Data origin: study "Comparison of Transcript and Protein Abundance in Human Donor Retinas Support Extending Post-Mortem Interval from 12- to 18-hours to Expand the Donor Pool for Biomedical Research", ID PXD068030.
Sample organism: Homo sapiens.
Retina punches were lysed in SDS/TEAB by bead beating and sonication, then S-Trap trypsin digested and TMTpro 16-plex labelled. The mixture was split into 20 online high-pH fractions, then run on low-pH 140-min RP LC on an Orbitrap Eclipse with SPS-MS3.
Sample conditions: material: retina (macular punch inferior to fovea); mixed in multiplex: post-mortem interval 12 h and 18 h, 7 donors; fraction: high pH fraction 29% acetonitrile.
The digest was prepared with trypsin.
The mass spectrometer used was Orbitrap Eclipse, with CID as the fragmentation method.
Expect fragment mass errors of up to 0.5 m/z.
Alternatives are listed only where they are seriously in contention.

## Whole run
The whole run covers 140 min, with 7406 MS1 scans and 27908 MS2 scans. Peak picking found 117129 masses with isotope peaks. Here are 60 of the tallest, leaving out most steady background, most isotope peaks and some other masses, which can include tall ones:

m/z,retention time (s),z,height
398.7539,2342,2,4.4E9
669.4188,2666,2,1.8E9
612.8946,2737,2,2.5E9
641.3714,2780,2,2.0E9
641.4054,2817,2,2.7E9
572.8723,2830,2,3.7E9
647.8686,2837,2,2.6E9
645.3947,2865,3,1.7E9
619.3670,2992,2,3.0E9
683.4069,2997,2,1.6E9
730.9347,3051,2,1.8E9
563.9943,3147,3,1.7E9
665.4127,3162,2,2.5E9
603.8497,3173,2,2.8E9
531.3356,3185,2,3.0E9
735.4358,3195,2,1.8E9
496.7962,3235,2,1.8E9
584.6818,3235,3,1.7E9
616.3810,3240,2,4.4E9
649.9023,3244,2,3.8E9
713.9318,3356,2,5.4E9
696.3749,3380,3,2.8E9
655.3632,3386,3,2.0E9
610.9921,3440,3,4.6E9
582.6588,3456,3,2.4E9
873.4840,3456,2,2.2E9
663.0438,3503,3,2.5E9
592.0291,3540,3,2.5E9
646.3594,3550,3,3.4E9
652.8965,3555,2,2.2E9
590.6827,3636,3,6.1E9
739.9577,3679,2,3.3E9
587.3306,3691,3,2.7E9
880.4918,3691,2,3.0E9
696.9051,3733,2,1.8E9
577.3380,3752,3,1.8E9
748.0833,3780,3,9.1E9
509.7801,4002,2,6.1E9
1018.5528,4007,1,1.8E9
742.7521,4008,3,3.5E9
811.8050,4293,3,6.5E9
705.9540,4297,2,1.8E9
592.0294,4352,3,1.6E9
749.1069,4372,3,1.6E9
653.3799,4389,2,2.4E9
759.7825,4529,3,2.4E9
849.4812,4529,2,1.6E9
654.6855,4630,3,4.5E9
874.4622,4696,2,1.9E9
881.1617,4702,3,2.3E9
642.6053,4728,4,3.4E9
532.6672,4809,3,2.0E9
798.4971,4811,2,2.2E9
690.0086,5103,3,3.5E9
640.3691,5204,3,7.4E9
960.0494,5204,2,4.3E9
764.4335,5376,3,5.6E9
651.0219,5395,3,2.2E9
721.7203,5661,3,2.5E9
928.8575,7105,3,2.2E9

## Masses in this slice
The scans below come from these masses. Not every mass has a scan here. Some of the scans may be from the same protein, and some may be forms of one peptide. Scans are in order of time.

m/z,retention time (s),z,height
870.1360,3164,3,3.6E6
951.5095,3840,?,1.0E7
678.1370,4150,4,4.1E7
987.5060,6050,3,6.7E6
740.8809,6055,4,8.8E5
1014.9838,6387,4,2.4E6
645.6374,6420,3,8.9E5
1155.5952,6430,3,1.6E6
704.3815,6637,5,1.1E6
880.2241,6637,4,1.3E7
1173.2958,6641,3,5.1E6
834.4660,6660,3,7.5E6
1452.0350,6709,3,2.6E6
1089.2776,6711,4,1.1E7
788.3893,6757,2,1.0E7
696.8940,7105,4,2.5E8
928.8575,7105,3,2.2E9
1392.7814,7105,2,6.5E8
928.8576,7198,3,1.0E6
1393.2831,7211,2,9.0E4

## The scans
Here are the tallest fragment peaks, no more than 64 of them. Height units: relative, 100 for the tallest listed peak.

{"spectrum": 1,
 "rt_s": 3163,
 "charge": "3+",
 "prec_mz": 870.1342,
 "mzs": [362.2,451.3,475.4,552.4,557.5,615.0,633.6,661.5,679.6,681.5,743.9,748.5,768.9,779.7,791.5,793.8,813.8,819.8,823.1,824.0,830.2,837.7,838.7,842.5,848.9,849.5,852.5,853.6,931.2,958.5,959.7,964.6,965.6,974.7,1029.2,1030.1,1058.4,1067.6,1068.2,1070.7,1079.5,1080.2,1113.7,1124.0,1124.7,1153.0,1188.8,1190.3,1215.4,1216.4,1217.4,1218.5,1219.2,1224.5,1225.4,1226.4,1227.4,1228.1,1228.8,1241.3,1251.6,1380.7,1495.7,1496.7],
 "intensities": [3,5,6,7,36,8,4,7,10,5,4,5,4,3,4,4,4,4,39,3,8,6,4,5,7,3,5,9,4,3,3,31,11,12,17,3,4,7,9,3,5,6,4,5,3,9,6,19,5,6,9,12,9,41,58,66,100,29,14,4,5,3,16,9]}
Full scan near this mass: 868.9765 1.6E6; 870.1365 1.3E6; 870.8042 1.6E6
Candidate sequences:
1) (+304.21)-GLWSTDSAEEDK(+304.21)ETK(+304.21) (prob. 0.99)
Fragment matches: {"b(1)+": 362.2, "y(1)+": 451.3, "b(2)+": 475.4, "y(2)+": 552.4, "y(4)++": 557.5, "y(5)++": 615.0, "a(3)+": 633.6, "b(3)+": 661.5, "y(6)++": 679.6, "y(3)+": 681.5, "y(8)++": 779.7, "y(9)++": 823.1, "b(5)+": 849.5, "y(11)++": 931.2, "b(6)+ or b(12)++": 964.6, "y(12)++": 974.7, "b(13)++": 1029.2, "y(13)++": 1067.6, "y(4)+": 1113.7, "y(5)+": 1228.8, "b(9)+": 1251.6, "b(10)+": 1380.7, "b(11)+": 1495.7, "b(11)+ iso1": 1496.7}

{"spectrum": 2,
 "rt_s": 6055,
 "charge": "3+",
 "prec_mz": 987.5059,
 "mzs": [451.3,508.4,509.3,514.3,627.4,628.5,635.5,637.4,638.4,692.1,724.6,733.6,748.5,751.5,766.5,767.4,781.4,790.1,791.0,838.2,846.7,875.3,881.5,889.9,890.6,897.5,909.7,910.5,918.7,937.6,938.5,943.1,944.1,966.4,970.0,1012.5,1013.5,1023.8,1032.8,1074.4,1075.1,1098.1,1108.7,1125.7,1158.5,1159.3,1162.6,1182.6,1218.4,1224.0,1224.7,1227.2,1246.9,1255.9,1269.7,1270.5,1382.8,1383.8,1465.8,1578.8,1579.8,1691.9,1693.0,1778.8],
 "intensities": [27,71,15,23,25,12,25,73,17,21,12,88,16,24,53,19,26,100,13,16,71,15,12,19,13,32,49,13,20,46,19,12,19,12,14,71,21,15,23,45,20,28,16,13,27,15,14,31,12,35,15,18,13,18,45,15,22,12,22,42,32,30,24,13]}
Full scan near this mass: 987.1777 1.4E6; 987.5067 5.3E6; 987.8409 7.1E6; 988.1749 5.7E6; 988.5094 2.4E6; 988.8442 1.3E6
Candidate sequences:
1) (+304.21)-LADFWGNNNEILSGLDMEEGK(+304.21) (prob. 0.99)
Fragment matches: {"y(1)+": 451.3, "y(2)+": 508.4, "y(2)+ iso1": 509.3, "y(9)++": 635.5, "y(3)+": 637.4, "y(3)+ iso1": 638.4, "y(10)++": 692.1, "b(10)-H2O++": 724.6, "b(10)++": 733.6, "y(11)++ or y(4)-H2O+": 748.5, "b(4)+": 751.5, "y(4)+": 766.5, "y(4)+ iso1": 767.4, "b(11)++": 790.1, "b(12)++": 846.7, "b(13)++": 889.9, "y(5)+": 897.5, "b(14)-H2O++": 909.7, "b(14)++": 918.7, "b(5)+": 937.6, "b(5)+ iso1": 938.5, "y(6)+": 1012.5, "y(6)+ iso1": 1013.5, "b(16)++": 1032.8, "b(17)++": 1098.1, "b(7)+": 1108.7, "y(7)+": 1125.7, "b(18)++": 1162.6, "y(8)+": 1182.6, "b(19)++": 1227.2, "b(20)++": 1255.9, "y(9)+": 1269.7, "y(9)+ iso1": 1270.5, "y(10)+": 1382.8, "y(10)+ iso1": 1383.8, "b(10)+": 1465.8, "b(11)+": 1578.8, "b(11)+ iso1": 1579.8, "b(12)+": 1691.9, "b(12)+ iso1": 1693.0, "b(13)+": 1778.8}

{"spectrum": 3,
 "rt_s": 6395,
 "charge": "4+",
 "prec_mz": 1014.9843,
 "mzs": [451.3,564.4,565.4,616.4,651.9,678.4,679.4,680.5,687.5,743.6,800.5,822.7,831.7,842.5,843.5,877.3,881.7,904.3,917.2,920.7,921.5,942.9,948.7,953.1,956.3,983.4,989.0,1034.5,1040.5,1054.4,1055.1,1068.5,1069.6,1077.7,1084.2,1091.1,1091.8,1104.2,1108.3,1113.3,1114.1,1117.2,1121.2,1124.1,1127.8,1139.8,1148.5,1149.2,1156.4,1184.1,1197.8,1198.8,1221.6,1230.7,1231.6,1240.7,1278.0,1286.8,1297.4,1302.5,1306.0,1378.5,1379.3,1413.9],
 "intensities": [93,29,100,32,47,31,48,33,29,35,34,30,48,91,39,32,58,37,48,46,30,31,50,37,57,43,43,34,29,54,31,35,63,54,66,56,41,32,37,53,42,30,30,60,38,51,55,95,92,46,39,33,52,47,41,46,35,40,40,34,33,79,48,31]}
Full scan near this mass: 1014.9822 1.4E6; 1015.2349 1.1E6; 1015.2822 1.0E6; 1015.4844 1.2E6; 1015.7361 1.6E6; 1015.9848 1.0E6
Candidate sequences:
1) (+304.21)-TIC(+57.02)YPEYAGSNTYEEAAAYIQC(+57.02)QFEDLNK(+304.21) (prob. 0.99)
Fragment matches: {"y(1)+": 451.3, "y(2)+": 565.4, "y(3)+": 678.4, "b(3)+": 679.4, "b(4)+": 842.5, "b(4)+ iso1": 843.5, "b(5)-H2O+": 921.5, "a(6)+": 1040.5, "b(6)+": 1068.5, "y(6)+": 1069.6, "b(16)++": 1077.7, "b(17)++": 1113.3, "y(16)++": 1117.2, "b(18)++": 1148.5, "y(7)+": 1197.8, "b(20)++": 1286.8, "y(21)++": 1378.5, "y(22)++": 1413.9}

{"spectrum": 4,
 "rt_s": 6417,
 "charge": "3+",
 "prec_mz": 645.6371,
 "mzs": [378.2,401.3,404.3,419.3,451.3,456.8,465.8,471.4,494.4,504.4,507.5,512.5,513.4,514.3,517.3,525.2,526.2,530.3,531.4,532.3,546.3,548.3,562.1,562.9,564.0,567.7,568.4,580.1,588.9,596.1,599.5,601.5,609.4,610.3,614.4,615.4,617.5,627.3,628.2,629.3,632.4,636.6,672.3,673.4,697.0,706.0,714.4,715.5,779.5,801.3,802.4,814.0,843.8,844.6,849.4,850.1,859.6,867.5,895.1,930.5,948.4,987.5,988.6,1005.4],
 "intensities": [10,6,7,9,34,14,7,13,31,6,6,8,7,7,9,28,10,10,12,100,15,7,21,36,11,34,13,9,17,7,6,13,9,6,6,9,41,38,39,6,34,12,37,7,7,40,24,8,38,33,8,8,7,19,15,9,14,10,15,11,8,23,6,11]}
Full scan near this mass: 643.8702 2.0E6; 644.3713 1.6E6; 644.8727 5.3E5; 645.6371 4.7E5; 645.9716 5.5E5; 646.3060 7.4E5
Candidate sequences:
1) (+304.21)-YFVSEGFEFFC(+57.02)AQ (prob. 0.90)
Fragment matches: {"y(3)+": 378.2, "b(6)++": 494.4, "y(4)+": 525.2, "y(4)+ iso1": 526.2, "b(7)++": 567.7, "b(2)+": 615.4, "b(8)++": 632.4, "y(5)+": 672.3, "y(5)+ iso1": 673.4, "b(9)-H2O++": 697.0, "b(9)++": 706.0, "b(3)+": 714.4, "b(3)+ iso1": 715.5, "b(10)++": 779.5, "y(6)+": 801.3, "y(6)+ iso1": 802.4, "b(11)++": 859.6, "b(12)++": 895.1, "b(5)+": 930.5, "y(7)+": 948.4, "b(6)+": 987.5, "b(6)+ iso1": 988.6, "y(8)+": 1005.4}

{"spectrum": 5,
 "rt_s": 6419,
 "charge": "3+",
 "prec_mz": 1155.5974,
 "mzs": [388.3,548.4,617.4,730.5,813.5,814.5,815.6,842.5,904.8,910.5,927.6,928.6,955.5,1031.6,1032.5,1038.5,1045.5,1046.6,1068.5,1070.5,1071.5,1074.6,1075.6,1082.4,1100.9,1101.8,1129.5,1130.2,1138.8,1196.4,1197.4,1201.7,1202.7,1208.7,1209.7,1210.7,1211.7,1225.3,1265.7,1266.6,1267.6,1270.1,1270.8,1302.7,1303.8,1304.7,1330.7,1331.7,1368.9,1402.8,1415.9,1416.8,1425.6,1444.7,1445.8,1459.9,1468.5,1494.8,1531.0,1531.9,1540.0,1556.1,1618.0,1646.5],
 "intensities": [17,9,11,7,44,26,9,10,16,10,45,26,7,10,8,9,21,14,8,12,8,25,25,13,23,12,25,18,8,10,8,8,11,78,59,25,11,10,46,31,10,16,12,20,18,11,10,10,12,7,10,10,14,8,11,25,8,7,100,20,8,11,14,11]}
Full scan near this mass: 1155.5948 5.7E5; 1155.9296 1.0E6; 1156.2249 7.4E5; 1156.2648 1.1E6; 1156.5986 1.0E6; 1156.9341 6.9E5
Candidate sequences:
1) (+304.21)-PQDLTDAYGPPSNFLEIDIFNPQTVGVGR (prob. 0.90)
Fragment matches: {"y(4)+": 388.3, "a(3)+": 617.4, "y(8)+": 813.5, "y(8)+ iso1": 814.5, "b(5)-NH3+": 842.5, "b(14)++": 904.8, "y(9)-NH3+": 910.5, "y(9)+": 927.6, "y(9)+ iso1": 928.6, "b(7)+": 1045.5, "b(7)+ iso1": 1046.6, "y(10)+": 1074.6, "b(17)++": 1082.4, "y(20)++": 1100.9, "y(21)++": 1129.5, "b(19)++": 1196.4, "y(22)-H2O++": 1201.7, "b(8)+": 1208.7, "b(8)+ iso1": 1209.7, "b(9)+": 1265.7, "b(9)+ iso1": 1266.6, "y(12)+": 1302.7, "y(13)+": 1415.9, "y(13)+ iso1": 1416.8, "y(27)++": 1468.5}

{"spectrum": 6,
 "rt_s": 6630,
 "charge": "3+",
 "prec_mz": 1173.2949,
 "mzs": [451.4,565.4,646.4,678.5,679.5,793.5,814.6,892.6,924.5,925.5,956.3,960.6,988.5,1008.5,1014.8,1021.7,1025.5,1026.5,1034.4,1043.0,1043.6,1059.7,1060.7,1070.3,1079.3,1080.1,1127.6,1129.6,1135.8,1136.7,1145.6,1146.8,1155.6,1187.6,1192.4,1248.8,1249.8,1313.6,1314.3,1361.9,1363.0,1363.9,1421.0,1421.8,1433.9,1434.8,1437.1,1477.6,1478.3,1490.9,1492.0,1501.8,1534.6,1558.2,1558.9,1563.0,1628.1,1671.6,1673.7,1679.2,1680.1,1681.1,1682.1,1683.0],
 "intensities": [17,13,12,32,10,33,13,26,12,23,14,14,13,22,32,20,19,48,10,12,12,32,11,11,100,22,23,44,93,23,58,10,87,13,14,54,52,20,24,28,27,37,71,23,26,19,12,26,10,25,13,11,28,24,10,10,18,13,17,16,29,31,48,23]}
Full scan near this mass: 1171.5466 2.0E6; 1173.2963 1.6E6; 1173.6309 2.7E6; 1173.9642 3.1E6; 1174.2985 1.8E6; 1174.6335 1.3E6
Candidate sequences:
1) (+304.21)-VLESINVQMDENTLHEILNEVDLNK(+304.21) (prob. 0.99)
Fragment matches: {"y(1)+": 451.4, "y(2)+": 565.4, "b(3)+": 646.4, "y(3)+": 678.5, "y(3)+ iso1": 679.5, "y(4)+": 793.5, "y(11)++ or y(18)-H2O+++": 814.6, "y(5)+": 892.6, "b(6)+": 960.6, "b(15)++": 1014.8, "y(6)+": 1021.7, "y(15)++": 1043.0, "b(7)+": 1059.7, "b(7)+ iso1": 1060.7, "b(16)-H2O++": 1070.3, "b(16)++": 1079.3, "b(17)++ or y(7)+": 1135.8, "b(8)+": 1187.6, "b(18)++": 1192.4, "y(8)+": 1248.8, "y(8)+ iso1": 1249.8, "b(20)++": 1313.6, "y(9)+": 1361.9, "y(9)+ iso1": 1363.0, "b(22)++": 1421.0, "b(10)+": 1433.9, "b(10)+ iso1": 1434.8, "y(22)++": 1437.1, "b(23)++": 1477.6, "y(10)+": 1490.9, "y(10)+ iso1": 1492.0, "b(24)++": 1534.6, "y(24)++": 1558.2, "b(11)+": 1563.0, "y(11)+": 1628.1}

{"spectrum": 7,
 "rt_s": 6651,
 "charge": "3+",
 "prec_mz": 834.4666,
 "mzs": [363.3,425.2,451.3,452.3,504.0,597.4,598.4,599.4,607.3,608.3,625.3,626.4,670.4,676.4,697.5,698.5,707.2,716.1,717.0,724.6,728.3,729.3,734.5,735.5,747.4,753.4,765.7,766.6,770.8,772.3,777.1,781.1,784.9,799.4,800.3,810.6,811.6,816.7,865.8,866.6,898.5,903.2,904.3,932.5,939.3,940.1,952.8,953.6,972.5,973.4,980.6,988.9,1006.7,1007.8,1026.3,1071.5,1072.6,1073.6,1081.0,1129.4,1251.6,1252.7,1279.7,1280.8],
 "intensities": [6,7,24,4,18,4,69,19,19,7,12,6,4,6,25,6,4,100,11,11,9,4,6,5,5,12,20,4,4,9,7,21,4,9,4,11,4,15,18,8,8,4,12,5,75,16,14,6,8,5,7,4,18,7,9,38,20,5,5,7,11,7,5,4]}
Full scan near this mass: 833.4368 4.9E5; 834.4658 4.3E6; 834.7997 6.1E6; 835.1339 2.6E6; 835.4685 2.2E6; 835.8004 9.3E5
Candidate sequences:
1) (+42.01)-MAPPSVFAEVPQAQPVLVFK(+304.21) (prob. 0.99)
Fragment matches: {"y(1)+": 451.3, "y(1)+ iso1": 452.3, "y(6)++": 504.0, "y(2)+": 598.4, "y(2)+ iso1": 599.4, "b(6)-H2O+": 607.3, "b(6)-H2O+ iso1": 608.3, "b(6)+": 625.3, "b(6)+ iso1": 626.4, "y(3)+": 697.5, "y(3)+ iso1": 698.5, "y(10)++": 716.1, "y(11)++": 765.7, "b(7)+": 772.3, "y(4)+": 810.6, "y(4)+ iso1": 811.6, "y(13)++": 865.8, "b(17)++": 903.2, "y(14)++": 939.3, "b(18)++": 952.8, "b(9)+": 972.5, "b(9)+ iso1": 973.4, "y(6)+": 1006.7, "y(6)+ iso1": 1007.8, "b(19)++": 1026.3, "b(10)+": 1071.5, "b(10)+ iso1": 1072.6, "y(18)++": 1129.4}

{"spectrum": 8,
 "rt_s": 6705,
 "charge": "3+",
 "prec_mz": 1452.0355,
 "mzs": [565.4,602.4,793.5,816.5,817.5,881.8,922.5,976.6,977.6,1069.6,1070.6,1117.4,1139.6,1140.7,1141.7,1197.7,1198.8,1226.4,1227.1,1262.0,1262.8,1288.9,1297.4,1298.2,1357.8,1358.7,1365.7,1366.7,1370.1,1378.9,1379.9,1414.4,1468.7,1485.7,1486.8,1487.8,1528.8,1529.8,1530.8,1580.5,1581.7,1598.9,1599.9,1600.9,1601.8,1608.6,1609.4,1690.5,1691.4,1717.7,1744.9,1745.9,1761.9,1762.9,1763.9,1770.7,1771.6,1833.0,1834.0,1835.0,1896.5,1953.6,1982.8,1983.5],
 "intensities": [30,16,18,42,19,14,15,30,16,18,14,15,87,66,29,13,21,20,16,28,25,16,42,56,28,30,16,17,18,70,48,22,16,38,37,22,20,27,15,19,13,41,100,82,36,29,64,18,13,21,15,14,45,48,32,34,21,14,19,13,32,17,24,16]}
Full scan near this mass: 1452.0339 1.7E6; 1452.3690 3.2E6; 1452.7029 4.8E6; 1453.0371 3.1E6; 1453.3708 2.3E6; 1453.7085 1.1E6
Against scan 3, the neutral mass is about 297.18 Da heavier. The peaks in common include that scan's y(2)+, y(6)+ and y(7)+. Shifted by that mass, divided by the ion's charge: that scan's b(3)+ to 976.6 (b(6)+ here), b(4)+ to 1139.6 (b(7)+ here), b(6)+ to 1365.7 (b(9)+ here), b(16)++ to 1226.4 (b(19)++ here), b(17)++ to 1262.0 (b(20)++ here).
Candidate sequences:
1) (+304.21)-SPLTIC(+57.02)YPEYAGSNTYEEAAAYIQC(+57.02)QFEDLNK(+304.21) (prob. 0.99)
Fragment matches: {"y(2)+": 565.4, "b(3)+": 602.4, "y(4)+": 793.5, "b(5)+": 816.5, "b(5)+ iso1": 817.5, "y(5)+": 922.5, "b(6)+": 976.6, "b(6)+ iso1": 977.6, "y(6)+": 1069.6, "y(6)+ iso1": 1070.6, "y(16)++ or b(17)-H2O++": 1117.4, "b(7)+": 1139.6, "b(7)+ iso1": 1140.7, "y(7)+": 1197.7, "y(17)++": 1198.8, "b(19)++": 1226.4, "b(20)++": 1262.0, "b(21)++": 1297.4, "y(8)+": 1357.8, "y(8)+ iso1": 1358.7, "b(9)+": 1365.7, "b(9)+ iso1": 1366.7, "b(22)++": 1378.9, "y(9)-NH3+": 1468.7, "y(9)+": 1485.7, "y(9)+ iso1": 1486.8, "b(10)+": 1528.8, "y(10)+": 1598.9, "b(11)+": 1599.9, "b(11)+ iso1": 1600.9, "y(25)++": 1608.6, "y(11)-NH3+": 1744.9, "y(11)-NH3+ iso1": 1745.9, "y(11)+": 1761.9, "y(11)+ iso1": 1762.9, "y(12)+": 1833.0, "y(12)+ iso1": 1834.0}

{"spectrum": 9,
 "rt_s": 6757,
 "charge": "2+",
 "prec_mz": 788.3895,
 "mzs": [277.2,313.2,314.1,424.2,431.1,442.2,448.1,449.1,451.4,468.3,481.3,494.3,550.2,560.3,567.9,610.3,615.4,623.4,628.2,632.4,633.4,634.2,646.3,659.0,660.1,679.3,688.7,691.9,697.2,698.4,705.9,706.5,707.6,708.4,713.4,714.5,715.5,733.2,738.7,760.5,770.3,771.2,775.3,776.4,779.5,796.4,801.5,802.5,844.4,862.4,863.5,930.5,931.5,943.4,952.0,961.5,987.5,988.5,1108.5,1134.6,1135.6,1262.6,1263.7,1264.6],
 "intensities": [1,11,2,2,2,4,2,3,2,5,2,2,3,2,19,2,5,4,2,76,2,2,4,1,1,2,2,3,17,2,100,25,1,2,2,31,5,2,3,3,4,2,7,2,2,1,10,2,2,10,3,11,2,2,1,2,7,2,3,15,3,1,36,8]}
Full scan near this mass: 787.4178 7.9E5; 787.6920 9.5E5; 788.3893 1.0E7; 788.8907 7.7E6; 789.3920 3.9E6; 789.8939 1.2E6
Relative to scan 4, this peptide measures about 359.13 Da lighter. Shared peaks include scan 4's b(2)+, b(3)+, b(5)+ and b(6)+. Shifted by that mass: that scan's y(5)+ to 313.2 (y(2)+ here), y(6)+ to 442.2 (y(3)+ here), y(8)+ to 646.3 (y(5)+ here).
Candidate sequences:
1) (+304.21)-YFVSEGFEFF (prob. 0.99)
Fragment matches: {"y(2)+": 313.2, "y(3)+": 442.2, "b(1)+": 468.3, "b(2)+": 615.4, "y(5)+": 646.3, "b(3)+": 714.5, "b(3)+ iso1": 715.5, "y(6)+": 775.3, "y(6)+ iso1": 776.4, "b(4)+": 801.5, "b(4)+ iso1": 802.5, "y(7)-H2O+": 844.4, "y(7)+": 862.4, "y(7)+ iso1": 863.5, "b(5)+": 930.5, "b(5)+ iso1": 931.5, "y(8)-H2O+": 943.4, "b(6)+": 987.5, "b(6)+ iso1": 988.5, "y(9)+": 1108.5, "b(7)+": 1134.6, "b(7)+ iso1": 1135.6, "b(8)+": 1263.7, "b(8)+ iso1": 1264.6}

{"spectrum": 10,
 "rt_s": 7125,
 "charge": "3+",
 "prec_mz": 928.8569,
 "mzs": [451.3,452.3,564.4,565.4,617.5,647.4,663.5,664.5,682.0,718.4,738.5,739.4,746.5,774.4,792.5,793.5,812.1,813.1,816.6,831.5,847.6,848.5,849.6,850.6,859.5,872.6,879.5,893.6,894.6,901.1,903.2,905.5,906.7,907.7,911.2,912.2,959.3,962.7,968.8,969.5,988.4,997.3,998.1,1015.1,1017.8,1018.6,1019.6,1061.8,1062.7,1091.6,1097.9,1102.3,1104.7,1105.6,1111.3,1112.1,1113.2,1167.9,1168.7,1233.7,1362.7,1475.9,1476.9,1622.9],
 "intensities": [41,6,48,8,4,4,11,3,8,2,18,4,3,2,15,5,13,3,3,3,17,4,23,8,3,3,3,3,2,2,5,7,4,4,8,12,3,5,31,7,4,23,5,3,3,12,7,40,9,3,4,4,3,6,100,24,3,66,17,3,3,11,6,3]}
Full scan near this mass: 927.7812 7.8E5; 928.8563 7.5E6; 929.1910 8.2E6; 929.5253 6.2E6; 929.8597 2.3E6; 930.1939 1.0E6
Candidate sequences:
1) (+304.21)-ESGDVLLSGAEIFAELGEVIK(+304.21) (prob. 0.99)
Fragment matches: {"y(1)+": 451.3, "y(1)+ iso1": 452.3, "y(2)+": 564.4, "y(2)+ iso1": 565.4, "b(10)++": 617.5, "y(3)+": 663.5, "y(3)+ iso1": 664.5, "b(11)++": 682.0, "b(12)++": 738.5, "b(5)-H2O+": 774.4, "y(4)+": 792.5, "y(4)+ iso1": 793.5, "y(12)++ or b(13)++": 812.1, "b(14)++": 847.6, "y(5)+": 849.6, "y(5)+ iso1": 850.6, "b(15)-H2O++": 903.2, "b(6)+": 905.5, "b(6)+ iso1": 906.7, "b(15)++": 912.2, "y(6)+": 962.7, "b(16)++": 968.8, "y(16)++ or b(17)++": 997.3, "b(7)+": 1018.6, "b(7)+ iso1": 1019.6, "b(18)++": 1061.8, "y(7)+": 1091.6, "b(19)-H2O++": 1102.3, "b(8)+": 1105.6, "b(19)++": 1111.3, "b(20)++": 1167.9, "b(10)+": 1233.7, "b(11)+": 1362.7, "b(12)+": 1475.9, "b(12)+ iso1": 1476.9}

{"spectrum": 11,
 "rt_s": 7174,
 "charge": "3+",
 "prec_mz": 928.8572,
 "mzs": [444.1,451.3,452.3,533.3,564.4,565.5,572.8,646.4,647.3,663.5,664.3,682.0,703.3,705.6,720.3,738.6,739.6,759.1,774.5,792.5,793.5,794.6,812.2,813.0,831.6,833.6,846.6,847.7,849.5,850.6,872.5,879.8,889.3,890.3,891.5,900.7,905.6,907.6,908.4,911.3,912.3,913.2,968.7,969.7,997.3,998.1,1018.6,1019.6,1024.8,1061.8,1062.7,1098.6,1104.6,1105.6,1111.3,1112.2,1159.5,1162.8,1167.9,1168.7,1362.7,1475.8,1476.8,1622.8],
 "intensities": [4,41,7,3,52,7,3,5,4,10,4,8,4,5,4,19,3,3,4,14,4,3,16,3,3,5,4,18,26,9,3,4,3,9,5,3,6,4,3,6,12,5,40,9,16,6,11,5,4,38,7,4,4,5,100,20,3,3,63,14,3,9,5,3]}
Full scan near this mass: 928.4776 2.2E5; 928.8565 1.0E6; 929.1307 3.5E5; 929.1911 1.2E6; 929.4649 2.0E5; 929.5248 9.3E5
The same precursor as scan 10. Shared peaks include scan 10's b(18)++, b(19)++, b(20)++, y(1)+, y(2)+, y(3)+, y(4)+ and y(5)+.
Candidate sequences:
1) (+304.21)-ESGDVLLSGAEIFAELGEVIK(+304.21) (prob. 0.99)
Fragment matches: {"y(1)+": 451.3, "y(1)+ iso1": 452.3, "y(2)+": 564.4, "y(2)+ iso1": 565.5, "y(3)+": 663.5, "y(3)+ iso1": 664.3, "b(11)++": 682.0, "b(12)++": 738.6, "y(4)+": 792.5, "y(4)+ iso1": 793.5, "y(12)++ or b(13)++": 812.2, "b(14)++": 847.7, "y(5)+": 849.5, "y(5)+ iso1": 850.6, "b(6)+": 905.6, "b(15)++": 912.3, "b(16)++": 968.7, "y(16)++ or b(17)++": 997.3, "b(7)+": 1018.6, "b(7)+ iso1": 1019.6, "b(18)++": 1061.8, "b(8)+": 1105.6, "b(19)++": 1111.3, "b(20)++": 1167.9, "b(11)+": 1362.7, "b(12)+": 1475.8, "b(12)+ iso1": 1476.8, "b(13)+": 1622.8}

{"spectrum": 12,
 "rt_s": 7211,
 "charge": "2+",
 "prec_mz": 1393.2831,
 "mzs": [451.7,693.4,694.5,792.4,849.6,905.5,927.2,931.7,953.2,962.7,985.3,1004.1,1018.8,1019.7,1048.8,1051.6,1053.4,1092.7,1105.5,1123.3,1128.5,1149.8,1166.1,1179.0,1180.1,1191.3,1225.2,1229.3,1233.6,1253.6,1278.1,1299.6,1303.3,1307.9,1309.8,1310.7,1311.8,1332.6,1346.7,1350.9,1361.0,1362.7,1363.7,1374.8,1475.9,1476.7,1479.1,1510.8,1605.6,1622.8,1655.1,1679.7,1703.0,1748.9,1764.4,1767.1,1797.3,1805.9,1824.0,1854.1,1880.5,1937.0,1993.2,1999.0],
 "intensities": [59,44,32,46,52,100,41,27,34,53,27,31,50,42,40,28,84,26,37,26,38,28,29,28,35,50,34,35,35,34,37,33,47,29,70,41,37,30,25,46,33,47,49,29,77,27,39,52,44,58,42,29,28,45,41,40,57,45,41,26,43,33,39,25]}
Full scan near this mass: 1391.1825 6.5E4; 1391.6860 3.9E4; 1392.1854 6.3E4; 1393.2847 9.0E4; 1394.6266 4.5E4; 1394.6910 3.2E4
Candidate sequences:
1) (+304.21)-ESGDVLLSGAEIFAELGEVIK(+304.21) at M+1 (prob. 0.99)
Fragment matches: {"b(4)+": 693.4, "b(5)+ or y(4)+": 792.4, "y(5)+": 849.6, "b(6)+": 905.5, "y(15)-H2O++": 931.7, "y(6)+": 962.7, "b(7)+": 1018.8, "b(8)+": 1105.5, "b(10)+": 1233.6, "y(9)+": 1309.8, "y(9)+ iso1": 1310.7, "b(11)+": 1362.7, "b(11)+ iso1": 1363.7, "b(12)+": 1475.9, "y(12)+ or b(13)+": 1622.8, "y(13)+": 1679.7, "y(14)+": 1767.1, "y(16)+": 1993.2}

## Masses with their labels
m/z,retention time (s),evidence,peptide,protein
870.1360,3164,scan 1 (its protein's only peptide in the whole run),(+304.21)-GLWSTDSAEEDK(+304.21)ETK(+304.21),MPHOSPH8 (rests on one peptide)
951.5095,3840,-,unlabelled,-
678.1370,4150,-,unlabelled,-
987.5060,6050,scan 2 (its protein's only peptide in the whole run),(+304.21)-LADFWGNNNEILSGLDMEEGK(+304.21),TANGO2 (rests on one peptide)
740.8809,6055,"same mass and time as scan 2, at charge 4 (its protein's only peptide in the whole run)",(+304.21)-LADFWGNNNEILSGLDMEEGK(+304.21),TANGO2 (rests on one peptide)
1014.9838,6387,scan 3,(+304.21)-TIC(+57.02)YPEYAGSNTYEEAAAYIQC(+57.02)QFEDLNK(+304.21),GNAI1
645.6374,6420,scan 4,(+304.21)-YFVSEGFEFFC(+57.02)AQ,GOT1
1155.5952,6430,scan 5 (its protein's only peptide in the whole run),(+304.21)-PQDLTDAYGPPSNFLEIDIFNPQTVGVGR,SNX12 (rests on one peptide)
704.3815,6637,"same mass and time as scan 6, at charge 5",(+304.21)-VLESINVQMDENTLHEILNEVDLNK(+304.21),GPD2
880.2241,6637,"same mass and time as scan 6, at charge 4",(+304.21)-VLESINVQMDENTLHEILNEVDLNK(+304.21),GPD2
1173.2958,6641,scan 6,(+304.21)-VLESINVQMDENTLHEILNEVDLNK(+304.21),GPD2
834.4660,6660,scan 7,(+42.01)-MAPPSVFAEVPQAQPVLVFK(+304.21),GOT1
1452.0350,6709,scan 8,(+304.21)-SPLTIC(+57.02)YPEYAGSNTYEEAAAYIQC(+57.02)QFEDLNK(+304.21),GNAI1
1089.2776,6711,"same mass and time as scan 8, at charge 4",(+304.21)-SPLTIC(+57.02)YPEYAGSNTYEEAAAYIQC(+57.02)QFEDLNK(+304.21),GNAI1
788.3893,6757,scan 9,(+304.21)-YFVSEGFEFF,GOT1
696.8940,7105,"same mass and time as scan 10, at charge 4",(+304.21)-ESGDVLLSGAEIFAELGEVIK(+304.21),CRYM
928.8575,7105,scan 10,(+304.21)-ESGDVLLSGAEIFAELGEVIK(+304.21),CRYM
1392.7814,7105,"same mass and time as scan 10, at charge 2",(+304.21)-ESGDVLLSGAEIFAELGEVIK(+304.21),CRYM
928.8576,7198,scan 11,(+304.21)-ESGDVLLSGAEIFAELGEVIK(+304.21),CRYM
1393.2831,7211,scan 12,(+304.21)-ESGDVLLSGAEIFAELGEVIK(+304.21) at M+1,CRYM

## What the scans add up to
- Scans 3 and 8: 2 peptides of Guanine nucleotide-binding protein G(i) subunit alpha-1 (GNAI1, P63096). These scans cover residues 281-312 of its 354 residues.
- Scans 4, 7 and 9: 3 peptides of Aspartate aminotransferase, cytoplasmic (GOT1, P17174). These scans cover residues 1-20 and 243-255 of its 413 residues.